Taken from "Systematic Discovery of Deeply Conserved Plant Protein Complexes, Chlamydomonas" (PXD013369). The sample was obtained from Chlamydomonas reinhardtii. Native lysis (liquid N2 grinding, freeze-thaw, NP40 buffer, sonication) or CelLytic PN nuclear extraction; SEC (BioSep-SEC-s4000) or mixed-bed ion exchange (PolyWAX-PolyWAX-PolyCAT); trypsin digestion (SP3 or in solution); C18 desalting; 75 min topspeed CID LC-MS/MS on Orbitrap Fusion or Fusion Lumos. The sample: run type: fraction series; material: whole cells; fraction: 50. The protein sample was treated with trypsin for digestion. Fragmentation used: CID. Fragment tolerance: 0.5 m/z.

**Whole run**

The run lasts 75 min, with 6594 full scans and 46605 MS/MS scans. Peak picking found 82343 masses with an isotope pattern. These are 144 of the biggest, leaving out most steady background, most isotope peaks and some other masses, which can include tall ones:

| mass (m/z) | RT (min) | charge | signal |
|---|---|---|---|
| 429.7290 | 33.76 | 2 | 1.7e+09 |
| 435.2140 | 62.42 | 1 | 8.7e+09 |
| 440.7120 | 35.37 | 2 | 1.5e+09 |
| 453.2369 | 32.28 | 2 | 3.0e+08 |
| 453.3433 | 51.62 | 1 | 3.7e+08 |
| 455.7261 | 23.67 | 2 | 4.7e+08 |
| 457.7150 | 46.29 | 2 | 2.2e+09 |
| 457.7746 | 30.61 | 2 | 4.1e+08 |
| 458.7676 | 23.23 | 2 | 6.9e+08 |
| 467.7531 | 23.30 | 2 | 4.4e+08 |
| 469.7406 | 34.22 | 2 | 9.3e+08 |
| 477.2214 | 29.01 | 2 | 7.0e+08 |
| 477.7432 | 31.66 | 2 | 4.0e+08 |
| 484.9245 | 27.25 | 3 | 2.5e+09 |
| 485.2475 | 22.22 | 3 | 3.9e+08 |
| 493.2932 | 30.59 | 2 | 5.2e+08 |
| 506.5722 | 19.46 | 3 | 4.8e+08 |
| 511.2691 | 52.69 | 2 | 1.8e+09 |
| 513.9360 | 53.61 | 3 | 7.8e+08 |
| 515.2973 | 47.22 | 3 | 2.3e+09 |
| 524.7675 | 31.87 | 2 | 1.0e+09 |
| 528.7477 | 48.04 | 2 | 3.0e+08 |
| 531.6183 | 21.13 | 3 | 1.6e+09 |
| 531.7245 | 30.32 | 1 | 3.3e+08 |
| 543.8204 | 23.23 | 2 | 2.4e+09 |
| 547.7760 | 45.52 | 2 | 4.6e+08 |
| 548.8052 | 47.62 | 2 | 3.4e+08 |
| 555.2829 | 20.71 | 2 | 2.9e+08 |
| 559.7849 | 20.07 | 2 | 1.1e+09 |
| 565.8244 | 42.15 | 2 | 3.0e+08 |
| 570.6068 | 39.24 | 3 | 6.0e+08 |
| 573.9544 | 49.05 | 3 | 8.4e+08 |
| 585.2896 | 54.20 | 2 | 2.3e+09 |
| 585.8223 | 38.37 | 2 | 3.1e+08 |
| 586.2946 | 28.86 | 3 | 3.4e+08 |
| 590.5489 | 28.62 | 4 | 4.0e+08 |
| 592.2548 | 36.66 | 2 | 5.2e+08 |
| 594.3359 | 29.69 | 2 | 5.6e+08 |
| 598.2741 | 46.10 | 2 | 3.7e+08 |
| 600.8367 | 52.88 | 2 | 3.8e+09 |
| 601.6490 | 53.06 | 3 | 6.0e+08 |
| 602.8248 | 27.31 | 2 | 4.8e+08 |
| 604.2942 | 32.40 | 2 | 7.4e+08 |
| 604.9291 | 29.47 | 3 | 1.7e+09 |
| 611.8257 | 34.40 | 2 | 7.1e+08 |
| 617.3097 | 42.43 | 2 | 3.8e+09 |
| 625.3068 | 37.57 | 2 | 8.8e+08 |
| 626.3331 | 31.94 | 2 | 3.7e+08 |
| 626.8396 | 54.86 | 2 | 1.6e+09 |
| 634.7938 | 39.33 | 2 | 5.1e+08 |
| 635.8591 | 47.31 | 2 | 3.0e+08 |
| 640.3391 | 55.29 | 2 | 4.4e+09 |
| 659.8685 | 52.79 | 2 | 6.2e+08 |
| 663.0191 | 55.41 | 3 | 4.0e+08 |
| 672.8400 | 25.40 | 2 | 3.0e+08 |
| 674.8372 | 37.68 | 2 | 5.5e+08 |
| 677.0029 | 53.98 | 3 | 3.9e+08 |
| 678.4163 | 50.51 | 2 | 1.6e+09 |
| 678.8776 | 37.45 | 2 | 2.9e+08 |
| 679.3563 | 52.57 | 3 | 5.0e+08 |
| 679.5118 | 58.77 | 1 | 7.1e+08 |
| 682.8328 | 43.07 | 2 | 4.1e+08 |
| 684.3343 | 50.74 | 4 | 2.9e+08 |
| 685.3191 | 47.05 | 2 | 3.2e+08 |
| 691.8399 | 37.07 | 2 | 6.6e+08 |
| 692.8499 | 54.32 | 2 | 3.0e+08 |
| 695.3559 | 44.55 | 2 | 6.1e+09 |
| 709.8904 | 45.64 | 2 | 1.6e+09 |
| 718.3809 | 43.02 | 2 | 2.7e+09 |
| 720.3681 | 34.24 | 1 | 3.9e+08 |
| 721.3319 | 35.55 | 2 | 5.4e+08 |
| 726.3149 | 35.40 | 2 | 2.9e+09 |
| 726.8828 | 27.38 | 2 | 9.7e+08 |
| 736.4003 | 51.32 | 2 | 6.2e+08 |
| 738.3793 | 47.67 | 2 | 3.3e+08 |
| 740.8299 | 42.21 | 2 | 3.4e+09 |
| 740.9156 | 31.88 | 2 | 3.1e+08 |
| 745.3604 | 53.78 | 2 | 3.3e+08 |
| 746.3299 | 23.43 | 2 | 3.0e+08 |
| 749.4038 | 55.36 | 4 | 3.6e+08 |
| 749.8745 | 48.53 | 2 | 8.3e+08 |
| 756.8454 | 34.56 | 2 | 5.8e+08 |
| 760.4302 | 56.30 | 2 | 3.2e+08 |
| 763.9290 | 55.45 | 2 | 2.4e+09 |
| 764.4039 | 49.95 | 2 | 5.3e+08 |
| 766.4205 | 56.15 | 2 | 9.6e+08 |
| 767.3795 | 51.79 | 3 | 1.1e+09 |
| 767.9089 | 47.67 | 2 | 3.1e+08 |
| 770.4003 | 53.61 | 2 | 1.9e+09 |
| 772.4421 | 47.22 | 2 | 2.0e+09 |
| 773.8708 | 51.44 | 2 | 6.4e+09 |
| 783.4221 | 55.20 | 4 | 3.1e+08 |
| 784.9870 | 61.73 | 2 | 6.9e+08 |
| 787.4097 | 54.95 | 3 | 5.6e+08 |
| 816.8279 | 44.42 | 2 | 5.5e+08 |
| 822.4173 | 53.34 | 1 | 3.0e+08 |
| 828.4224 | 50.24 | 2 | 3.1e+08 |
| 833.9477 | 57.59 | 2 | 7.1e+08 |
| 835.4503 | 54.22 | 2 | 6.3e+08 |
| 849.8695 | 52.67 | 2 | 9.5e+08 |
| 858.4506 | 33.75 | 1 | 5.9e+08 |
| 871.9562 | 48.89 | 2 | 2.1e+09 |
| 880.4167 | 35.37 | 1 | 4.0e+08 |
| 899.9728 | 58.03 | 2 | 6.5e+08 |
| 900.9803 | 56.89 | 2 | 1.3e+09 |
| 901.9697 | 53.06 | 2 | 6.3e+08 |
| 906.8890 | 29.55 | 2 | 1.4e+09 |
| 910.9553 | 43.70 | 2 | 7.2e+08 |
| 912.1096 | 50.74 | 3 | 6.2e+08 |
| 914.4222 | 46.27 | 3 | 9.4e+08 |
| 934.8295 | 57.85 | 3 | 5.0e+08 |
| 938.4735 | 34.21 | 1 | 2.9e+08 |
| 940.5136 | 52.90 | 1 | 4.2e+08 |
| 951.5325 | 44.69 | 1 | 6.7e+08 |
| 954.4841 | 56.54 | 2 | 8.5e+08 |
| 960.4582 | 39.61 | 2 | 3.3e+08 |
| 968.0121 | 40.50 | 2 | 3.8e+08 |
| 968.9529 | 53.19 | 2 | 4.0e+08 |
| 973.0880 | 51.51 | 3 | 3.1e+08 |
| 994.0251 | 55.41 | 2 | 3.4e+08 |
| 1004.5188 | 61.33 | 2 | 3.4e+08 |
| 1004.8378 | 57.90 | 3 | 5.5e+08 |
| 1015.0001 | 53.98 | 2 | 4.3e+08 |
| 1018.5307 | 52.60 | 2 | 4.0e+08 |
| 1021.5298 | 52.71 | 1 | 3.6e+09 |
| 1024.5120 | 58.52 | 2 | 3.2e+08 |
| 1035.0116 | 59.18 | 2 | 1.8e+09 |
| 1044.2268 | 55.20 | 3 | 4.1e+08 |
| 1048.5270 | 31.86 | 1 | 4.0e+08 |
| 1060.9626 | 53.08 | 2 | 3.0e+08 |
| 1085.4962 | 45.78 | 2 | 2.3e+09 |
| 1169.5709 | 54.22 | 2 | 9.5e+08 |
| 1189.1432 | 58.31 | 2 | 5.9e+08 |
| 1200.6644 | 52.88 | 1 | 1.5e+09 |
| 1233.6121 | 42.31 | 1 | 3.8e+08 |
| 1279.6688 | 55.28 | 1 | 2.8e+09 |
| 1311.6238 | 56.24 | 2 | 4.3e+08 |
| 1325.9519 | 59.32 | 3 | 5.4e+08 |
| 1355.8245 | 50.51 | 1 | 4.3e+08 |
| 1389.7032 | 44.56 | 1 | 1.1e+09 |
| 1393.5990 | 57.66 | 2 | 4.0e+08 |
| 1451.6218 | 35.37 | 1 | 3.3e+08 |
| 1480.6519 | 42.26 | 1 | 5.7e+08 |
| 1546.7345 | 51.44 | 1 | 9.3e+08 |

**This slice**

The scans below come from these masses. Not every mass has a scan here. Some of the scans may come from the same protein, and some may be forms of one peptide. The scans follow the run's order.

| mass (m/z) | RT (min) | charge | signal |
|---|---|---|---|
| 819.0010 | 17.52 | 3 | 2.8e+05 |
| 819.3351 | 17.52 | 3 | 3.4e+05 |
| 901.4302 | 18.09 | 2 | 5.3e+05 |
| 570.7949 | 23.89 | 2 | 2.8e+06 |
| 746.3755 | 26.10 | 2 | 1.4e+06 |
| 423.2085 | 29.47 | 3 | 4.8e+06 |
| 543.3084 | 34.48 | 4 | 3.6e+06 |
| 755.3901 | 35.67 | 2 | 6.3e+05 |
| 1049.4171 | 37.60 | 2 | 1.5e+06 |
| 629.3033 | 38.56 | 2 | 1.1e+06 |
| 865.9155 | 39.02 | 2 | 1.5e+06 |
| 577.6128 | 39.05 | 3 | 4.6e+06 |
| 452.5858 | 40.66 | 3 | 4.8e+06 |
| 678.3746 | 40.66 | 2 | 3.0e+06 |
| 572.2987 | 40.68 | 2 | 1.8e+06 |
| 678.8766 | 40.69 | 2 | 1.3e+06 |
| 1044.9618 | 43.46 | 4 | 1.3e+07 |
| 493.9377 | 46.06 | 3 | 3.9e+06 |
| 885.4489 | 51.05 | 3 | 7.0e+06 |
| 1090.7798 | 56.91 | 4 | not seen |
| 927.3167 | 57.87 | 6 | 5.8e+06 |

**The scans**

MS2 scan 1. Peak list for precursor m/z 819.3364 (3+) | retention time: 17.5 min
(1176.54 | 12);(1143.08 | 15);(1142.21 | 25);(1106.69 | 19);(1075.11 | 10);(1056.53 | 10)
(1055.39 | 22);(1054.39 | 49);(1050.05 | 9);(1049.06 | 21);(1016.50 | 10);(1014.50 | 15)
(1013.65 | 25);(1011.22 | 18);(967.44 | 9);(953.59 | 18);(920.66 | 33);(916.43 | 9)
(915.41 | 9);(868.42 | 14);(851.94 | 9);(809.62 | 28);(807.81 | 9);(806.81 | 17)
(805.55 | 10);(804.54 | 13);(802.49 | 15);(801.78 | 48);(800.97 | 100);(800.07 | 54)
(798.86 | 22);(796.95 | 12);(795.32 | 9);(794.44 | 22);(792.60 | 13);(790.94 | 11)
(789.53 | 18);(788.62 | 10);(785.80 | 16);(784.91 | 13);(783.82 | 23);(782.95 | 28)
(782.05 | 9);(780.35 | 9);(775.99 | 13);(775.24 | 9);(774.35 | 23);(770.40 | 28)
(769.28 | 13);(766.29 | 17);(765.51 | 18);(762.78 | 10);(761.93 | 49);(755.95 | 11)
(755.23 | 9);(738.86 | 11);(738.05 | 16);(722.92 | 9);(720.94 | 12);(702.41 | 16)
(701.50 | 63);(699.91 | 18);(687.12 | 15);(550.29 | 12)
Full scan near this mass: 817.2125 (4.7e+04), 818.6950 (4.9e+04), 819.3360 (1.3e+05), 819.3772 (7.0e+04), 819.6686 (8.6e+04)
Proposed peptide: TAADAGEHDGEPGAC(cam)TDLHDQC(cam)K via the M+1 peak
Reliability: very strong
Source protein: procollagen-proline 4-dioxygenase (CHLRE_04g217931v5, A0A2K3DTH5)
Annotated peaks: y(4) at 550.29; y(5) at 687.12; y(12)^2 at 701.50; y(21)^3 or b(16)-H2O^2 at 761.93; y(14)^2 at 794.44; y(6) at 800.07; y(15)^2 at 851.94; b(9) at 868.42; y(7) at 915.41; y(16)^2 at 920.66; b(19)^2 at 953.59; b(20)^2 at 1011.22; y(18)^2 at 1013.65; y(8) at 1016.50; y(19)^2 at 1049.06; b(11) at 1054.39; b(11) M+1 at 1055.39; b(21)^2 at 1075.11; y(20)^2 at 1106.69; y(21)^2 at 1142.21; y(9) at 1176.54

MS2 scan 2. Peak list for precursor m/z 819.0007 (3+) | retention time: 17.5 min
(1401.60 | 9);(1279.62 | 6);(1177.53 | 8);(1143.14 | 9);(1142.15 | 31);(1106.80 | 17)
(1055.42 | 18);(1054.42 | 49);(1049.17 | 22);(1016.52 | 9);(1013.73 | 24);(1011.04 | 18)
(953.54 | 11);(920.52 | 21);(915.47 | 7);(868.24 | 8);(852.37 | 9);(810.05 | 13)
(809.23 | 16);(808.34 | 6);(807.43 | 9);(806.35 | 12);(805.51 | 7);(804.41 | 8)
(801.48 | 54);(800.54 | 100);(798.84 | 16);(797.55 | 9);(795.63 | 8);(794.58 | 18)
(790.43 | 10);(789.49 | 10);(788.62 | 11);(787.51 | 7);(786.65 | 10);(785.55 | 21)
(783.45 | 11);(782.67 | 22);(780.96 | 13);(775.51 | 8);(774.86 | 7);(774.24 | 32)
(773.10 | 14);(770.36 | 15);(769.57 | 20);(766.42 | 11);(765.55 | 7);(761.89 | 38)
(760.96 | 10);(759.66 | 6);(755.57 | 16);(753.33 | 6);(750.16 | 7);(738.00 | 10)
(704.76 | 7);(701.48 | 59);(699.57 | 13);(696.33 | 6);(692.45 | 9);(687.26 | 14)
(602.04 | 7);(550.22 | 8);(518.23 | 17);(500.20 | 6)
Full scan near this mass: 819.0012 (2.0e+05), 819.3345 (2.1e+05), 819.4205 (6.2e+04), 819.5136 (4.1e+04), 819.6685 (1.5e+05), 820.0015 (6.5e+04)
Proposed peptide: TAADAGEHDGEPGAC(cam)TDLHDQC(cam)K
Reliability: very strong
Source protein: procollagen-proline 4-dioxygenase (CHLRE_04g217931v5, A0A2K3DTH5)
Annotated peaks: y(4) at 550.22; y(5) at 687.26; y(12)^2 at 701.48; b(8) at 753.33; y(21)^3 or b(16)-H2O^2 at 761.89; y(22)^3 or y(14)-H2O^2 at 785.55; y(14)^2 at 794.58; y(6) at 800.54; y(6) M+1 at 801.48; b(9) at 868.24; y(7) at 915.47; y(16)^2 at 920.52; b(19)^2 at 953.54; b(20)^2 at 1011.04; y(18)^2 at 1013.73; y(8) at 1016.52; y(19)^2 at 1049.17; b(11) at 1054.42; b(11) M+1 at 1055.42; y(20)^2 at 1106.80; y(21)^2 at 1142.15; y(22)^2 at 1177.53; b(14) at 1279.62; y(12) at 1401.60

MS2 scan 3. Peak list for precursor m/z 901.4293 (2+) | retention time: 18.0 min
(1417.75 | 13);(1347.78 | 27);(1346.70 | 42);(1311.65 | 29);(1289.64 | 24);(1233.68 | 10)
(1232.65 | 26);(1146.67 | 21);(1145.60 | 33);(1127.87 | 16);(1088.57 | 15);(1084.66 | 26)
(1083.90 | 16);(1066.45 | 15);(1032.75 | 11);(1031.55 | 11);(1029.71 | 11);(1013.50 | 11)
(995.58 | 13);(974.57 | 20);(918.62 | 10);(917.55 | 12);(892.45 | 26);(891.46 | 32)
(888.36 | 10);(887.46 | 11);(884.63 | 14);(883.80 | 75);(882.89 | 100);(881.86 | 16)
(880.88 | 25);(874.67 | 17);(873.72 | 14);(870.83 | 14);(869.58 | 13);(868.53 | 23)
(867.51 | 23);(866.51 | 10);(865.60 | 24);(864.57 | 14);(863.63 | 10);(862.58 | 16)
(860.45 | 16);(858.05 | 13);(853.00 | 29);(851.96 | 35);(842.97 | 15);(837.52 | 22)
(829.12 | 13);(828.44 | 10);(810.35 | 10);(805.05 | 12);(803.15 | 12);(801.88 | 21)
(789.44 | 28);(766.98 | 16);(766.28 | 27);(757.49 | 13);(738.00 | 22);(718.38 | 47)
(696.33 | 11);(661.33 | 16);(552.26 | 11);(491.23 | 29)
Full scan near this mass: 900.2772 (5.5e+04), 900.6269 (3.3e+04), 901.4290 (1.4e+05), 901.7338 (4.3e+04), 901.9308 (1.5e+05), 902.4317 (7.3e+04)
Proposed peptide: AGAAGGAGGSGGGGGAAGGLGTSAR
Reliability: very strong
Source protein: UTP23 sensor motif region domain-containing protein (CHLRE_11g480800v5, A0A2K3D8Q4)
Annotated peaks: y(5) at 491.23; b(9)-H2O at 552.26; y(7) at 661.33; b(11)-H2O at 696.33; y(8) at 718.38; y(20)^2 at 738.00; y(9) at 789.44; y(22)^2 at 801.88; b(13)-H2O at 810.35; b(13) at 828.44; y(23)^2 at 837.52; y(10) at 860.45; y(11) at 917.55; y(12) at 974.57; b(16) at 1013.50; y(13) at 1031.55; b(17)-H2O at 1066.45; y(14) at 1088.57; y(15) at 1145.60; y(15) M+1 at 1146.67; y(16) at 1232.65; y(16) M+1 at 1233.68; y(17) at 1289.64; b(20) at 1311.65; y(18) at 1346.70; y(18) M+1 at 1347.78; y(19) at 1417.75

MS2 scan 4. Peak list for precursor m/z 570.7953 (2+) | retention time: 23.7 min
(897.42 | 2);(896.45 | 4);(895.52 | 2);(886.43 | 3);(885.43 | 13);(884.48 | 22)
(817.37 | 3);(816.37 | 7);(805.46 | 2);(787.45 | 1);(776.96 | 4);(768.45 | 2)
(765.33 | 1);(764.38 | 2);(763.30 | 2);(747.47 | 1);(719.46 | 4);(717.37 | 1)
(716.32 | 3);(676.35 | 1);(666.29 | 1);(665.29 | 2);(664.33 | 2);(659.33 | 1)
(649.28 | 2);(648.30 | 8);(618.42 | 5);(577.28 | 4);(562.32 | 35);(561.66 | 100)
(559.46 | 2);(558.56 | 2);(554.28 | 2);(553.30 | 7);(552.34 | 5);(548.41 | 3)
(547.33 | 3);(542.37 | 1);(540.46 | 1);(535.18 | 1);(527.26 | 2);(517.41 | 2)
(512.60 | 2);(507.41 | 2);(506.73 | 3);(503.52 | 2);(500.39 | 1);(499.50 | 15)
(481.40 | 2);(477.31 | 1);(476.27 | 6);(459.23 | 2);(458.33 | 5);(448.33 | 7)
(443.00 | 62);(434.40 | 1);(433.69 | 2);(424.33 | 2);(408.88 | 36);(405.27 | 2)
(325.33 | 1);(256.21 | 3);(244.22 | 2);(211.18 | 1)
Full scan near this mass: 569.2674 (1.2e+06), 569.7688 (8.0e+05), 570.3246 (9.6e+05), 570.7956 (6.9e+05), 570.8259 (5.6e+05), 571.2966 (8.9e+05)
Proposed peptide: QPVPAAEC(cam)IR
Reliability: very strong
Source protein: UTP23 sensor motif region domain-containing protein (CHLRE_11g480800v5, A0A2K3D8Q4)
Annotated peaks: y(7)^2 at 408.88; y(3) at 448.33; y(8)^2 at 458.33; b(5)-NH3 at 476.27; b(5)-NH3 M+1 at 477.31; y(9)^2 at 506.73; b(6)-NH3 at 547.33; precursor-H2O^2 at 561.66; y(4) at 577.28; y(5) at 648.30; y(5) M+1 at 649.28; y(6) at 719.46; y(7) at 816.37; y(7) M+1 at 817.37

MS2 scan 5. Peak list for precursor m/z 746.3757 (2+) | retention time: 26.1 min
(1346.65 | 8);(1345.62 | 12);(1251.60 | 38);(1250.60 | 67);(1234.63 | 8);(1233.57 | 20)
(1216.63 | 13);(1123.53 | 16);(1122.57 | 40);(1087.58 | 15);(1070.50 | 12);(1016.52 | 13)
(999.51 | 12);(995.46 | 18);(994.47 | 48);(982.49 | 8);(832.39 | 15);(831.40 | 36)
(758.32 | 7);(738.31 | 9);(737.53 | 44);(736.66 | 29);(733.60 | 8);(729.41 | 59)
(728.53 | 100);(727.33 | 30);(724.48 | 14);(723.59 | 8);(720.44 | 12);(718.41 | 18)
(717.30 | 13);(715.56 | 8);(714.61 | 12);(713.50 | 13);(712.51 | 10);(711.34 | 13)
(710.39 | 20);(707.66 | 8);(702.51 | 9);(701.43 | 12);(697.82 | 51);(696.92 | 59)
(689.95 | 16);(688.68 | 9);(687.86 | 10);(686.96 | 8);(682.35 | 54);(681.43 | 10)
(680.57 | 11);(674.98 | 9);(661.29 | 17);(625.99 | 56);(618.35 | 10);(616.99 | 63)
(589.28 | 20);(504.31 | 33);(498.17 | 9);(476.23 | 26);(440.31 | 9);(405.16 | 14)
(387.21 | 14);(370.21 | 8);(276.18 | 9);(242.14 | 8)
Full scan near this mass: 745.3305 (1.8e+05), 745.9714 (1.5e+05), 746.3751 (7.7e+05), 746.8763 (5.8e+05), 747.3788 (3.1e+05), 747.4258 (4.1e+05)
Proposed peptide: LQQQYNQLAEEK
Reliability: very strong
Source protein: Uncharacterized protein (CHLRE_05g236100v5, A0A2K3DST1)
Annotated peaks: b(2) at 242.14; y(2) at 276.18; b(3) at 370.21; y(3)-H2O at 387.21; y(3) at 405.16; y(4) at 476.23; b(4) at 498.17; y(5) at 589.28; y(10)^2 at 625.99; b(5) at 661.29; y(11)^2 at 689.95; y(6) at 717.30; precursor-H2O^2 at 737.53; b(6)-NH3 at 758.32; y(7) at 831.40; y(7) M+1 at 832.39; y(8) at 994.47; y(8) M+1 at 995.46; b(8)-NH3 at 999.51; b(8) at 1016.52; b(9)-NH3 at 1070.50; b(9) at 1087.58; y(9) at 1122.57; y(9) M+1 at 1123.53; b(10) at 1216.63; y(10)-NH3 at 1233.57; y(10)-NH3 M+1 at 1234.63; y(10) at 1250.60; y(10) M+1 at 1251.60; b(11) at 1345.62; b(11) M+1 at 1346.65

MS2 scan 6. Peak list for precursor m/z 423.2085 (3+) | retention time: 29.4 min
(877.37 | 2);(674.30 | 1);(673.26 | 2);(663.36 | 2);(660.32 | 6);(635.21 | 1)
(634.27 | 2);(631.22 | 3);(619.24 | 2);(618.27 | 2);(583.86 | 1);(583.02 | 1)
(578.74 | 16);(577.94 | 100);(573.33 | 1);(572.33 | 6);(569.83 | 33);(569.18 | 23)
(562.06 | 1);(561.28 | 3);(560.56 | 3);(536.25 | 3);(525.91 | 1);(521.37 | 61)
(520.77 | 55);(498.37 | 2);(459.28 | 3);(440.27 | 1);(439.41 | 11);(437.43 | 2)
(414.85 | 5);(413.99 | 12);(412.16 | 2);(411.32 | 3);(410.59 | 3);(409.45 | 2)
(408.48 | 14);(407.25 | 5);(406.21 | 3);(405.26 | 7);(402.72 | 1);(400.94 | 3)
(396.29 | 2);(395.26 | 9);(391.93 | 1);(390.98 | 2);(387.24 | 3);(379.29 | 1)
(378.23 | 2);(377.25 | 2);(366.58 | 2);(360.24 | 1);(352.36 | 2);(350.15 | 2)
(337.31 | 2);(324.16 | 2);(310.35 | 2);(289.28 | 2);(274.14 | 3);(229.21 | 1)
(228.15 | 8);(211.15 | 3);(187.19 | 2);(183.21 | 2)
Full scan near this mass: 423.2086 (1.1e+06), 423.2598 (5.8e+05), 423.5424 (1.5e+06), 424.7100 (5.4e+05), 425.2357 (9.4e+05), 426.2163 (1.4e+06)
Proposed peptide: INYGFHEPYK
Reliability: very strong
Source protein: UTP23 sensor motif region domain-containing protein (CHLRE_11g480800v5, A0A2K3D8Q4)
Annotated peaks: b(2)-NH3 at 211.15; b(2) at 228.15; y(2) at 310.35; y(5)^2 at 337.31; y(3) at 407.25; y(7)^2 at 439.41; y(8)^2 at 520.77; y(4) at 536.25; b(9)^2 at 561.28; y(9)-H2O^2 or y(9)-NH3^2 at 569.18; y(9)^2 at 577.94; y(5) at 673.26

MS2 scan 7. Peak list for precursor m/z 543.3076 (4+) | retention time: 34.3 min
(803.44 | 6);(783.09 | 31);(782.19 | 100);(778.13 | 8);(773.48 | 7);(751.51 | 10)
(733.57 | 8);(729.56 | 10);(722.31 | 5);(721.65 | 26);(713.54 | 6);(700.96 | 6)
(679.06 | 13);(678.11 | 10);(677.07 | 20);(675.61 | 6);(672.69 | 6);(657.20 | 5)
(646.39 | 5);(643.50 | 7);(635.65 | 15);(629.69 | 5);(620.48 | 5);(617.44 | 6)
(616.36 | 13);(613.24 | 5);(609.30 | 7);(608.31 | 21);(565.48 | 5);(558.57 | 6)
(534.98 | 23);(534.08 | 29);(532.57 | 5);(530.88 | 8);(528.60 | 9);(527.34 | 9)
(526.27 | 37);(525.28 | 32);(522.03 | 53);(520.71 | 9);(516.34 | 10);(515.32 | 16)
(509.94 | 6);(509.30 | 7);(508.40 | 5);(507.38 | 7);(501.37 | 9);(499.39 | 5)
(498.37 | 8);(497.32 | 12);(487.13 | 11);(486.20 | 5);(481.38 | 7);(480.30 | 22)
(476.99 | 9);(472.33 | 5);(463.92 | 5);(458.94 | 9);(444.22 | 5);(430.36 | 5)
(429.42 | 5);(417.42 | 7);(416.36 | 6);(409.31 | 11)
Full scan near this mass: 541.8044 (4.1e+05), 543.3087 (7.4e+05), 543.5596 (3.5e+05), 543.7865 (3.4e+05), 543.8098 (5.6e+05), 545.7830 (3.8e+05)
Proposed peptide: HEAAAQPLLRPEQLAELRK
Reliability: very strong
Source protein: UTP23 sensor motif region domain-containing protein (CHLRE_11g480800v5, A0A2K3D8Q4)
Annotated peaks: b(4) at 409.31; y(3) at 416.36; b(5) at 480.30; b(5) M+1 at 481.38; y(13)^3 at 522.03; b(6) at 608.31; b(6) M+1 at 609.30; y(5) at 616.36; y(5) M+1 at 617.44; y(10)^2 at 620.48; y(11)^2 at 677.07; b(13)^2 at 721.65; y(6) at 729.56; y(12)^2 at 733.57; y(13)^2 at 782.19

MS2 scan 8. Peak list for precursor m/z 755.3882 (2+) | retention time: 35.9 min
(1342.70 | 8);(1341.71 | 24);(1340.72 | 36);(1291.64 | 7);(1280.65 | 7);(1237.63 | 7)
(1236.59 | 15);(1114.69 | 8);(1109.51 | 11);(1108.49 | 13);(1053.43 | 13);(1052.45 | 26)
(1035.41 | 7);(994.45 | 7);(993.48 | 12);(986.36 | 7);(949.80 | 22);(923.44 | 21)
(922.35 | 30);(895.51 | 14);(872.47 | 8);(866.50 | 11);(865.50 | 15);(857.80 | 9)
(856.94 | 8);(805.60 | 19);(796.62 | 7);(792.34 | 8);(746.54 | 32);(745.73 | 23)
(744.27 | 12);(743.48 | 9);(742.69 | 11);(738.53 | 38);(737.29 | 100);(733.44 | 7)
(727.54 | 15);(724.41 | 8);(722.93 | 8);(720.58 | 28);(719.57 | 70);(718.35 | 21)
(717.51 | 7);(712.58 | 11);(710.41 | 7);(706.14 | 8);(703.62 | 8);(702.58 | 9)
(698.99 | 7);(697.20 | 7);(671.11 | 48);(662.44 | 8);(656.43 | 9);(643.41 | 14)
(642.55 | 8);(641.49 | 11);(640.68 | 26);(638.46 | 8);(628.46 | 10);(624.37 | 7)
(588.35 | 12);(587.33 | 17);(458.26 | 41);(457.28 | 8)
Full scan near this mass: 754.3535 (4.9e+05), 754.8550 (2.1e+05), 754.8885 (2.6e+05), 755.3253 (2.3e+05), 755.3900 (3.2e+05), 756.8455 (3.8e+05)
Proposed peptide: APPENQEDLQVLR via the M+1 peak
Reliability: very strong
Source protein: procollagen-proline 4-dioxygenase (CHLRE_04g217931v5, A0A2K3DTH5)
Annotated peaks: y(5) at 628.46; y(11)^2 at 671.11; y(12)-H2O^2 at 710.41; y(12)^2 at 719.57; precursor-H2O^2 at 745.73; y(7) at 872.47; y(9) at 1114.69; y(11) at 1340.72; y(11) M+1 at 1341.71

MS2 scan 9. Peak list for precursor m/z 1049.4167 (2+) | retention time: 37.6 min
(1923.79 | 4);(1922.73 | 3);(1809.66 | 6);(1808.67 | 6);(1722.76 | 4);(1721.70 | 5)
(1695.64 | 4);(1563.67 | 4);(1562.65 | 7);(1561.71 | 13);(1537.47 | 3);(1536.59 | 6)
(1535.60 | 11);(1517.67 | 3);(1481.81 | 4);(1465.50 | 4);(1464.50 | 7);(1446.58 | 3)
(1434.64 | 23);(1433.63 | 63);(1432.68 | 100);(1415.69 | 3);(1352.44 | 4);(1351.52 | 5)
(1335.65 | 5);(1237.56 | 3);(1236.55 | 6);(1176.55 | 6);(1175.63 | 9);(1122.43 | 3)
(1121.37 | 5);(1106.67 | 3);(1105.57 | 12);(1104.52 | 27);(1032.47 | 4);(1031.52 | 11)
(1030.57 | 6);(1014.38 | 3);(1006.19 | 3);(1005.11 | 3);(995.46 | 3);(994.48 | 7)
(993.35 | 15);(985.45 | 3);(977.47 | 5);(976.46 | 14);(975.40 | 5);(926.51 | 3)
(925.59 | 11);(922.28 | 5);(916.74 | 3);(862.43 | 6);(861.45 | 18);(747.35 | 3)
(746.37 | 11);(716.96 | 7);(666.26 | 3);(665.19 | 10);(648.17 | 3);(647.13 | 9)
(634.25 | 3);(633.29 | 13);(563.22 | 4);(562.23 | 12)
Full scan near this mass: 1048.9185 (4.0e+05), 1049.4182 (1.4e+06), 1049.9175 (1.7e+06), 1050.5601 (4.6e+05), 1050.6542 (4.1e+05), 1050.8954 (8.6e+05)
Proposed peptide: SC(cam)GAC(cam)EPC(cam)AGADDLAC(cam)INR via the M+1 peak
Reliability: very strong
Source protein: procollagen-proline 4-dioxygenase (CHLRE_04g217931v5, A0A2K3DTH5)
Annotated peaks: y(4) at 562.23; y(4) M+1 at 563.22; y(5) at 633.29; y(5) M+1 at 634.25; b(6)-H2O at 647.13; b(6) at 665.19; b(6) M+1 at 666.26; y(13)^2 at 716.96; y(6) at 746.37; y(6) M+1 at 747.35; y(7) at 861.45; y(7) M+1 at 862.43; b(8) at 922.28; y(17)^2 at 925.59; b(9)-H2O at 975.40; y(8) at 976.46; y(8) M+1 at 977.47; b(9) at 993.35; b(9) M+1 at 994.48; y(10) at 1104.52; y(10) M+1 at 1105.57; b(11) at 1121.37; b(11) M+1 at 1122.43; y(11) at 1175.63; y(11) M+1 at 1176.55; b(12) at 1236.55; b(12) M+1 at 1237.56; y(12) at 1335.65; b(13) at 1351.52; b(13) M+1 at 1352.44; y(13)-NH3 at 1415.69; y(13) at 1432.68; y(13) M+1 at 1433.63; b(14)-H2O at 1446.58; b(14) at 1464.50; b(14) M+1 at 1465.50; b(15)-H2O at 1517.67; b(15) at 1535.60; b(15) M+1 at 1536.59; y(14) at 1561.71; y(14) M+1 at 1562.65; b(16) at 1695.64; y(15) at 1721.70; y(15) M+1 at 1722.76; b(17) at 1808.67; b(17) M+1 at 1809.66; b(18) at 1922.73; b(18) M+1 at 1923.79

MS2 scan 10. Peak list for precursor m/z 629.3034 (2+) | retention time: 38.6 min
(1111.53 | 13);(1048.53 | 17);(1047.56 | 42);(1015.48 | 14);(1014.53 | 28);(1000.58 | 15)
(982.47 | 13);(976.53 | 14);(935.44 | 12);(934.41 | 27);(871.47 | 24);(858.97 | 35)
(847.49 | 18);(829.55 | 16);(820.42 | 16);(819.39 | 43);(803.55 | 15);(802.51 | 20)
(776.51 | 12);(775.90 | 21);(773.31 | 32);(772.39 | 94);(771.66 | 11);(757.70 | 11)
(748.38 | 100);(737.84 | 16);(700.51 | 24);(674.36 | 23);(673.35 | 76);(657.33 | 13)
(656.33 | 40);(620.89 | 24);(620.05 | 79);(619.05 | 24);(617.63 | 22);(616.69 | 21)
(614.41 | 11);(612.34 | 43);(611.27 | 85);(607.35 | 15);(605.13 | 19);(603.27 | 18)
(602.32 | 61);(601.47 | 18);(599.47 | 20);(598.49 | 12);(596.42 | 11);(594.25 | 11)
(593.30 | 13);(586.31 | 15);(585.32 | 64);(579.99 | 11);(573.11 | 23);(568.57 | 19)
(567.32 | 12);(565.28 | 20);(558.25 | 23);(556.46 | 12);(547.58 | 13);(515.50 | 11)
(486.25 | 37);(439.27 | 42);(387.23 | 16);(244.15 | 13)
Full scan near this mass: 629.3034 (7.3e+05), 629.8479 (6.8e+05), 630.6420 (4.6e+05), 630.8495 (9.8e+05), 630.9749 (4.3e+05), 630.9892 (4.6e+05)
Proposed peptide: GAEEVVAYYEK
Reliability: very strong
Source protein: Uncharacterized protein (CHLRE_05g236100v5, A0A2K3DST1)
Annotated peaks: b(4) at 387.23; y(3) at 439.27; b(5) at 486.25; y(9)^2 at 565.28; b(6)-H2O at 567.32; b(6) at 585.32; b(6) M+1 at 586.31; y(4) at 602.32; y(4) M+1 at 603.27; precursor-H2O^2 at 620.05; b(7) at 656.33; b(7) M+1 at 657.33; y(5) at 673.35; y(5) M+1 at 674.36; y(6) at 772.39; y(6) M+1 at 773.31; b(8) at 819.39; b(8) M+1 at 820.42; y(7) at 871.47; b(9) at 982.47; y(8) at 1000.58; b(10) at 1111.53

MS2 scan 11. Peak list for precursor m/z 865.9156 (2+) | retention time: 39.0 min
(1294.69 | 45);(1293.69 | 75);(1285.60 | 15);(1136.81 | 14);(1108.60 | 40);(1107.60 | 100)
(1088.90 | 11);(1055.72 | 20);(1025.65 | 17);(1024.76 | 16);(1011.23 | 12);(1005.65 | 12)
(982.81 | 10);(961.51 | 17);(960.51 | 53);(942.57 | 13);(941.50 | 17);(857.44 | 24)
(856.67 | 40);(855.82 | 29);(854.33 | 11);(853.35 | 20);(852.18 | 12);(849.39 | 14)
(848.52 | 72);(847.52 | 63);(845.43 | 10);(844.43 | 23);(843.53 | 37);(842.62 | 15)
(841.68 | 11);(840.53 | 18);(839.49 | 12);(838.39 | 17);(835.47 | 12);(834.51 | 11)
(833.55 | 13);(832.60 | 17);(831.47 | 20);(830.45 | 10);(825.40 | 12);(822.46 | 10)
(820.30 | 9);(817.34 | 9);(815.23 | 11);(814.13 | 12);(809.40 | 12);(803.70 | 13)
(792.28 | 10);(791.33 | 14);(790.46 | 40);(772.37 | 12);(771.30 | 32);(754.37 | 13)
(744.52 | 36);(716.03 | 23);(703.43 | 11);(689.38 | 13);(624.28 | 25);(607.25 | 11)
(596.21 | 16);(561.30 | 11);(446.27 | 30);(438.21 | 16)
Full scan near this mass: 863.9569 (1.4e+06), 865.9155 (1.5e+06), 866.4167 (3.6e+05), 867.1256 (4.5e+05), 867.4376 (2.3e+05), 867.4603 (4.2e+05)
Proposed peptide: NEGHWFVATQDSALR
Reliability: very strong
Source protein: UTP23 sensor motif region domain-containing protein (CHLRE_11g480800v5, A0A2K3D8Q4)
Annotated peaks: b(4) at 438.21; y(4) at 446.27; y(5) at 561.30; a(5) at 596.21; b(5)-NH3 at 607.25; b(5) at 624.28; y(6) at 689.38; y(12)^2 at 716.03; y(13)^2 at 744.52; b(6)-NH3 at 754.37; b(6) at 771.30; y(7) at 790.46; y(7) M+1 at 791.33; b(7)-NH3 at 853.35; b(7)-NH3 M+1 at 854.33; precursor-H2O^2 at 856.67; b(8) at 941.50; y(9) at 960.51; y(9) M+1 at 961.51; y(10) at 1107.60; y(10) M+1 at 1108.60; b(11) at 1285.60; y(11) at 1293.69; y(11) M+1 at 1294.69

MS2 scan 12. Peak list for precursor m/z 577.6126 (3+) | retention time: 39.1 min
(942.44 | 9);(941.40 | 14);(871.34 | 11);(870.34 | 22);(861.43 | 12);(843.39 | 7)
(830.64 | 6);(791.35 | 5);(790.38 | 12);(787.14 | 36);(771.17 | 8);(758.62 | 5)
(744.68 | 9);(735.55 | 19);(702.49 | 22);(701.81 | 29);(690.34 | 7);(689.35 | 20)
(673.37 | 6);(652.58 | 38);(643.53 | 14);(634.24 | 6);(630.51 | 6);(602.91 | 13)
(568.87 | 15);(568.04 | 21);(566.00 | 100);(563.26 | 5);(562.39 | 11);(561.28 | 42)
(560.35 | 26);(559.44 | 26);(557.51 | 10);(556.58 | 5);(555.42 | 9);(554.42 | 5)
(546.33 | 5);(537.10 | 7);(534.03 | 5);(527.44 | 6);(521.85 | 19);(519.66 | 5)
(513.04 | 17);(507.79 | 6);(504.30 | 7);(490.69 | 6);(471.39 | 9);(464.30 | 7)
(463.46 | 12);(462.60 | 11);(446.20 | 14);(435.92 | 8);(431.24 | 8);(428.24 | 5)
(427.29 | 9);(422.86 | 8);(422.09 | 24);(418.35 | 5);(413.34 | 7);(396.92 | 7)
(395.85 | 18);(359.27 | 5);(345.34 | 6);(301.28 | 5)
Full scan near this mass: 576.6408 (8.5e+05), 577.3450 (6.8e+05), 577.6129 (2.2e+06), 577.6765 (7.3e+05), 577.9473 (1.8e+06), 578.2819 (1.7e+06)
The same neutral mass as scan 11, in a different charge state and at about the same time. The peaks in common include scan 11's b(8), y(4), y(5), y(6), y(7) and y(13)^2.
Proposed peptide: NEGHWFVATQDSALR
Reliability: very strong
Source protein: UTP23 sensor motif region domain-containing protein (CHLRE_11g480800v5, A0A2K3D8Q4)
Annotated peaks: y(3) at 359.27; y(7)^2 at 395.85; y(8)^2 at 431.24; b(7)^2 at 435.92; y(4) at 446.20; b(8)^2 at 471.39; b(9)^2 at 521.85; y(10)^2 at 554.42; y(5) at 561.28; y(5) M+1 at 562.39; b(11)^2 at 643.53; y(6) at 689.35; y(6) M+1 at 690.34; y(13)^2 at 744.68; y(7) at 790.38; y(7) M+1 at 791.35; y(8)-H2O at 843.39; y(8) at 861.43; b(7) at 870.34; b(7) M+1 at 871.34; b(8) at 941.40; b(8) M+1 at 942.44

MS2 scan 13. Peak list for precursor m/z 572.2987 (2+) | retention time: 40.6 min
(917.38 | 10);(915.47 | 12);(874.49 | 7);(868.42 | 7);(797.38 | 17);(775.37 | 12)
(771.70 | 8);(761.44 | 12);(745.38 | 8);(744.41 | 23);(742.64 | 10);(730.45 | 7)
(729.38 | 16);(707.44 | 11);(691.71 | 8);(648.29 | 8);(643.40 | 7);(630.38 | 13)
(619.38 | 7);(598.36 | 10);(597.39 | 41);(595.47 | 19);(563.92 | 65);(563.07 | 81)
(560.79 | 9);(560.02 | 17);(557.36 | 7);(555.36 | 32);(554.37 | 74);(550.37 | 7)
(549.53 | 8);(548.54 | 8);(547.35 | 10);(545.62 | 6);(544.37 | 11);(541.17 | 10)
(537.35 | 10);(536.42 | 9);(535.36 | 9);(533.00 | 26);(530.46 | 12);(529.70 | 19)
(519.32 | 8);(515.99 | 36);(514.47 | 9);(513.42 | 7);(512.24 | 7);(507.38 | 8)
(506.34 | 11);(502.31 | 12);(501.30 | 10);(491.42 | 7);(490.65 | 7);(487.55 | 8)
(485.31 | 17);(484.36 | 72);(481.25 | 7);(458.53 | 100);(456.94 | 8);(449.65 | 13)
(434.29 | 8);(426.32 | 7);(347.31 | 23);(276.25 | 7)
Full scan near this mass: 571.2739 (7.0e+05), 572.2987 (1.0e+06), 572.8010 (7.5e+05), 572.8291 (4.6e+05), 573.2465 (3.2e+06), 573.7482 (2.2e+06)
Proposed peptide: LDGNFIHATR
Reliability: very strong
Source protein: UTP23 sensor motif region domain-containing protein (CHLRE_11g480800v5, A0A2K3D8Q4)
Annotated peaks: y(2) at 276.25; y(3) at 347.31; y(8)^2 at 458.53; y(4) at 484.36; y(4) M+1 at 485.31; y(9)^2 at 515.99; a(5) at 519.32; b(5) at 547.35; precursor-H2O^2 at 563.07; y(5) at 597.39; y(5) M+1 at 598.36; b(6)-NH3 at 643.40; y(6) at 744.41; y(6) M+1 at 745.38; b(7) at 797.38; b(8) at 868.42; y(8) at 915.47

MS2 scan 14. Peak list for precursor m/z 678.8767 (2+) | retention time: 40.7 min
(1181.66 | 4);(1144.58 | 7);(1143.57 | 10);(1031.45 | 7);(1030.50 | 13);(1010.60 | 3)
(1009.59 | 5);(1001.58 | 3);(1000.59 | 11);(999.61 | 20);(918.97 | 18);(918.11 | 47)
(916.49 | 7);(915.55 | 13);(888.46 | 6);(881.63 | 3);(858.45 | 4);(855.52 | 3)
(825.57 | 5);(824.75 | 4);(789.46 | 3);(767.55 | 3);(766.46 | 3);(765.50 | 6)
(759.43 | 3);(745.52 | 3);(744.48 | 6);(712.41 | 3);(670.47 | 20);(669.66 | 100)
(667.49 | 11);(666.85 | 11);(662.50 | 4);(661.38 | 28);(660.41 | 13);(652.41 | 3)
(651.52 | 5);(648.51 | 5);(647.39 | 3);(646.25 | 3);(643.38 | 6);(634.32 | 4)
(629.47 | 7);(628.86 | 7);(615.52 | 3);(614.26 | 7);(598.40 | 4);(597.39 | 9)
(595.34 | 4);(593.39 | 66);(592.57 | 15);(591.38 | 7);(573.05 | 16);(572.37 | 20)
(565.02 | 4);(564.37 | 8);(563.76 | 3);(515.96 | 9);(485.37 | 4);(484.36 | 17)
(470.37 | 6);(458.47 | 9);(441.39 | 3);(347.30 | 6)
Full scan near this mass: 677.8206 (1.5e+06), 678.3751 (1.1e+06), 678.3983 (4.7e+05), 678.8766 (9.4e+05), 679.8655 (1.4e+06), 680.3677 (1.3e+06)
Proposed peptide: VLLDGNFIHATR via the M+1 peak
Reliability: very strong
Source protein: UTP23 sensor motif region domain-containing protein (CHLRE_11g480800v5, A0A2K3D8Q4)
Annotated peaks: y(3) at 347.30; b(4) at 441.39; y(8)^2 at 458.47; a(5) at 470.37; y(4) at 484.36; y(4) M+1 at 485.37; y(9)^2 at 515.96; y(10)^2 at 572.37; b(6)-NH3 at 595.34; y(5) at 597.39; y(5) M+1 at 598.40; y(11)^2 at 628.86; precursor-H2O^2 at 669.66; y(6) at 744.48; y(6) M+1 at 745.52; b(7) at 759.43; b(8)-NH3 at 855.52; y(7) at 858.45; y(8) at 915.55; y(8) M+1 at 916.49; b(9) at 1009.59; b(9) M+1 at 1010.60; y(9) at 1030.50; y(9) M+1 at 1031.45; y(10) at 1143.57; y(10) M+1 at 1144.58; b(11) at 1181.66

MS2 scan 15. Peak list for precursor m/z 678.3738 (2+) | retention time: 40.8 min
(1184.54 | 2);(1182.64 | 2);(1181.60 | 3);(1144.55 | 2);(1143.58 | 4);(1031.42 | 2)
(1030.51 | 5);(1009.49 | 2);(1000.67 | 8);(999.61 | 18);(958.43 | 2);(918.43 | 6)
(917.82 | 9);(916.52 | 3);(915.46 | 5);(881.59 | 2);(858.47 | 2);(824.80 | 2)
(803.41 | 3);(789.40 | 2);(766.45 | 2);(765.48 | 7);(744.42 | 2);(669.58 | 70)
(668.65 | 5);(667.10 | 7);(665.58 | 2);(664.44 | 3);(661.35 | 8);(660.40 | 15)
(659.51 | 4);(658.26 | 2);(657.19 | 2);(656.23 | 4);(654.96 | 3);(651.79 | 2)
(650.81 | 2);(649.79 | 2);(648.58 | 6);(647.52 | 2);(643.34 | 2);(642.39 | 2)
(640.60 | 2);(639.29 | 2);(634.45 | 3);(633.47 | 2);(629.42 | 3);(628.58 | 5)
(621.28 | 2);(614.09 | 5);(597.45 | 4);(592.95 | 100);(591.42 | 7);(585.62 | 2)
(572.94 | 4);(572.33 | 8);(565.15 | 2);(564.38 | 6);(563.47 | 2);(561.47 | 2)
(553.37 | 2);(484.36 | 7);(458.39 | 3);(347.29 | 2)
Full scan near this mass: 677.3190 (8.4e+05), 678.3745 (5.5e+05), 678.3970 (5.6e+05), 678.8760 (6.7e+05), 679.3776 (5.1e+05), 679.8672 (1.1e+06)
Compared with scan 13, the neutral mass is about 212.15 Da heavier. The two peak together, so the shorter may have broken off the longer in the ion source. Recurring here: that scan's y(3), y(4), y(5), y(6) and y(8). Shifted by that mass: scan 13's b(7) to 1009.49 (b(9) here).
Proposed peptide: VLLDGNFIHATR
Reliability: very strong
Source protein: UTP23 sensor motif region domain-containing protein (CHLRE_11g480800v5, A0A2K3D8Q4)
Annotated peaks: y(3) at 347.29; y(4) at 484.36; y(10)^2 at 572.33; y(5) at 597.45; precursor-H2O^2 at 669.58; y(6) at 744.42; y(8) at 915.46; y(8) M+1 at 916.52; b(9) at 1009.49; y(9) at 1030.51; y(9) M+1 at 1031.42; y(10) at 1143.58; y(10) M+1 at 1144.55; b(11) at 1181.60; b(11) M+1 at 1182.64

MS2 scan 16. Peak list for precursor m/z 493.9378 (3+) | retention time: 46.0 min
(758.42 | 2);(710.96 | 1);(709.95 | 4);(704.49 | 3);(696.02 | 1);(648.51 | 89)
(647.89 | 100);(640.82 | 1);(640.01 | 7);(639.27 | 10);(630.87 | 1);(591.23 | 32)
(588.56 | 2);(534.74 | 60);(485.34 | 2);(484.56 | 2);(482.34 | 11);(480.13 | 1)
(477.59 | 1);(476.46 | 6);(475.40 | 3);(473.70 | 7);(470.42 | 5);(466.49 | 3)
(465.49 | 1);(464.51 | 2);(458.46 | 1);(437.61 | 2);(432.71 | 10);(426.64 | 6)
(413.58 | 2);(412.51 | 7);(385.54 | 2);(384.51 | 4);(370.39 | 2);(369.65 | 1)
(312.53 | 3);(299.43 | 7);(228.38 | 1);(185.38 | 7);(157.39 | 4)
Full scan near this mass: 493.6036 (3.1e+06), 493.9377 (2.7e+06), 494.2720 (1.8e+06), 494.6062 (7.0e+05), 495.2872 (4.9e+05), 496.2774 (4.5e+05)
Proposed peptide: ALNLSELDTHLPR via the M+1 peak
Reliability: very strong
Source protein: UTP23 sensor motif region domain-containing protein (CHLRE_11g480800v5, A0A2K3D8Q4)
Annotated peaks: b(2) at 185.38; b(3) at 299.43; y(5)^2 at 312.53; b(4) at 412.51; b(4) M+1 at 413.58; y(11)^3 at 432.71; y(9)^2 at 534.74; y(10)^2 at 591.23; y(11)-H2O^2 at 639.27; y(11)^2 at 647.89; y(12)^2 at 704.49

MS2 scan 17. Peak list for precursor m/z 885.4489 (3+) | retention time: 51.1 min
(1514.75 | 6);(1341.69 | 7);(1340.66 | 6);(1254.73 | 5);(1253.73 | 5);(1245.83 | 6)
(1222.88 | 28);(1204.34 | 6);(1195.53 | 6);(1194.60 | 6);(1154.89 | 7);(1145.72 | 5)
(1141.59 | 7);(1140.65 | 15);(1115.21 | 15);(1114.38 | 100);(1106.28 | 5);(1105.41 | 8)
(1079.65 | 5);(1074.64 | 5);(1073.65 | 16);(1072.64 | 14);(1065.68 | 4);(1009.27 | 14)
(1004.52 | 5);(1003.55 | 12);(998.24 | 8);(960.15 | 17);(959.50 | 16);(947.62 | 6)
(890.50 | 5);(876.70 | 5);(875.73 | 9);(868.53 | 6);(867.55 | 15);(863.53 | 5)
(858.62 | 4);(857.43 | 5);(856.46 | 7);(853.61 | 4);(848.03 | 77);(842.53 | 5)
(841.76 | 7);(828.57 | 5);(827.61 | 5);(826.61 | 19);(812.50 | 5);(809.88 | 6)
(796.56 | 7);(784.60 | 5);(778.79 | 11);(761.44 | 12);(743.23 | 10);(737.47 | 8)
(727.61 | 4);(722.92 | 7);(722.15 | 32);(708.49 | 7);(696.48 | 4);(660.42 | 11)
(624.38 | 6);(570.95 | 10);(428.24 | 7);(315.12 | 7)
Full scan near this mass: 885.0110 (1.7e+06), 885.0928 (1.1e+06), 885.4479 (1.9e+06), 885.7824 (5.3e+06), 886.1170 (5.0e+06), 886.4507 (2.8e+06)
Proposed peptide: IPGC(cam)PLVFC(cam)TVNGVHLETPSEVTK
Reliability: very strong
Source protein: UTP23 sensor motif region domain-containing protein (CHLRE_11g480800v5, A0A2K3D8Q4)
Annotated peaks: b(4) at 428.24; y(10)^2 at 570.95; y(6) at 660.42; b(13)^2 at 708.49; b(7) at 737.47; y(20)^3 at 743.23; y(7) at 761.44; b(15)^2 at 826.61; y(23)^3 at 848.03; y(8) at 890.50; b(17)^2 at 947.62; y(17)^2 at 959.50; b(18)^2 at 998.24; y(9) at 1003.55; y(9) M+1 at 1004.52; y(18)^2 at 1009.27; y(19)^2 at 1065.68; y(20)^2 at 1114.38; y(10) at 1140.65; y(10) M+1 at 1141.59; b(22)^2 at 1204.34; y(22)^2 at 1222.88; b(12)-H2O at 1340.66; b(12)-NH3 at 1341.69; b(14) at 1514.75

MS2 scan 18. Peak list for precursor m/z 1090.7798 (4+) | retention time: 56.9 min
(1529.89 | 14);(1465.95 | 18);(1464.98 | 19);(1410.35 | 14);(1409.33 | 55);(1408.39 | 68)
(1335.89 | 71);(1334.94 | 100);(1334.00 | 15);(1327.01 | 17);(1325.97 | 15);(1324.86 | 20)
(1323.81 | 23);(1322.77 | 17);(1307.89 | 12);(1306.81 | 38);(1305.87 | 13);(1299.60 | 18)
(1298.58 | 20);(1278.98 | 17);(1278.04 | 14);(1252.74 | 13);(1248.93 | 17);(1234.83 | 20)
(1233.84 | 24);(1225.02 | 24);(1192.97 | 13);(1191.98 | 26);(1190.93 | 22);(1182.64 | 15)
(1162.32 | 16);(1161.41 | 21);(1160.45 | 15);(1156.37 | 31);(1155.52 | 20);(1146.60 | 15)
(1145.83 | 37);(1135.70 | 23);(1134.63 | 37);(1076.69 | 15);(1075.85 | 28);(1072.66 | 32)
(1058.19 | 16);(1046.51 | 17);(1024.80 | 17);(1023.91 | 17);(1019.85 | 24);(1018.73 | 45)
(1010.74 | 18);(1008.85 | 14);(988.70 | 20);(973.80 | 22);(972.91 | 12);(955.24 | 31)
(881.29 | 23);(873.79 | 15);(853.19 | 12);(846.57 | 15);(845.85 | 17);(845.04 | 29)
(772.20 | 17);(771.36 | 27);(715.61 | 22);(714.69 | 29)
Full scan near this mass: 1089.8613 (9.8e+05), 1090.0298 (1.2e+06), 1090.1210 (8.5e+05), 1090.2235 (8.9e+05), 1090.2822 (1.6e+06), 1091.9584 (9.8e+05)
Proposed peptide: unknown

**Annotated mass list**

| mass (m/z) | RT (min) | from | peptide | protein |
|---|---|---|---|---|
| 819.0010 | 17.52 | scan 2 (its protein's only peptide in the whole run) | TAADAGEHDGEPGAC(cam)TDLHDQC(cam)K | procollagen-proline 4-dioxygenase (A0A2K3DTH5) (rests on one peptide) |
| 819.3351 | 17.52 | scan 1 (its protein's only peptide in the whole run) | TAADAGEHDGEPGAC(cam)TDLHDQC(cam)K via the M+1 peak | procollagen-proline 4-dioxygenase (A0A2K3DTH5) (rests on one peptide) |
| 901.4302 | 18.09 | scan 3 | AGAAGGAGGSGGGGGAAGGLGTSAR | UTP23 sensor motif region domain-containing protein (A0A2K3D8Q4) |
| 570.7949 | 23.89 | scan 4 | QPVPAAEC(cam)IR | UTP23 sensor motif region domain-containing protein (A0A2K3D8Q4) |
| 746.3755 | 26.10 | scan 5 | LQQQYNQLAEEK | Uncharacterized protein (A0A2K3DST1) |
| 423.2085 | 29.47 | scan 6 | INYGFHEPYK | UTP23 sensor motif region domain-containing protein (A0A2K3D8Q4) |
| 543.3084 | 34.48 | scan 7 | HEAAAQPLLRPEQLAELRK | UTP23 sensor motif region domain-containing protein (A0A2K3D8Q4) |
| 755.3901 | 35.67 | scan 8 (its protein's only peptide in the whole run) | APPENQEDLQVLR via the M+1 peak | procollagen-proline 4-dioxygenase (A0A2K3DTH5) (rests on one peptide) |
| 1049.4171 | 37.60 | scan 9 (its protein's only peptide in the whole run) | SC(cam)GAC(cam)EPC(cam)AGADDLAC(cam)INR via the M+1 peak | procollagen-proline 4-dioxygenase (A0A2K3DTH5) (rests on one peptide) |
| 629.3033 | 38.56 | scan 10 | GAEEVVAYYEK | Uncharacterized protein (A0A2K3DST1) |
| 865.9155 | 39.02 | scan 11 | NEGHWFVATQDSALR | UTP23 sensor motif region domain-containing protein (A0A2K3D8Q4) |
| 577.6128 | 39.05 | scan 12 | NEGHWFVATQDSALR | UTP23 sensor motif region domain-containing protein (A0A2K3D8Q4) |
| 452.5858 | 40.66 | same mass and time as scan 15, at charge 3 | VLLDGNFIHATR | UTP23 sensor motif region domain-containing protein (A0A2K3D8Q4) |
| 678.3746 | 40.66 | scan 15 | VLLDGNFIHATR | UTP23 sensor motif region domain-containing protein (A0A2K3D8Q4) |
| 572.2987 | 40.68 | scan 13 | LDGNFIHATR | UTP23 sensor motif region domain-containing protein (A0A2K3D8Q4) |
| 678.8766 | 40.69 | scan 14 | VLLDGNFIHATR via the M+1 peak | UTP23 sensor motif region domain-containing protein (A0A2K3D8Q4) |
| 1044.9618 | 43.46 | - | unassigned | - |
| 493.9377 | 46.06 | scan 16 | ALNLSELDTHLPR via the M+1 peak | UTP23 sensor motif region domain-containing protein (A0A2K3D8Q4) |
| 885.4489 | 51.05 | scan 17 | IPGC(cam)PLVFC(cam)TVNGVHLETPSEVTK | UTP23 sensor motif region domain-containing protein (A0A2K3D8Q4) |
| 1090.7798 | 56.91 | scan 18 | unassigned | - |
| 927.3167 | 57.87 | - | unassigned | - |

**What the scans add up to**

- Scans 1, 2, 8 and 9: 3 peptides of procollagen-proline 4-dioxygenase (CHLRE_04g217931v5, A0A2K3DTH5). These scans cover residues 137-149, 271-293 and 315-333 of its 350 residues.
- Scans 3, 4, 6, 7, 11, 12, 13, 14, 15, 16 and 17: 9 peptides of UTP23 sensor motif region domain-containing protein (CHLRE_11g480800v5, A0A2K3D8Q4). These scans cover residues 18-52, 143-152, 159-173, 179-202, 218-236 and 247-271 of its 354 residues.
- Scans 5 and 10: 2 peptides of Uncharacterized protein (CHLRE_05g236100v5, A0A2K3DST1). These scans cover residues 54-64 and 76-87 of its 2158 residues.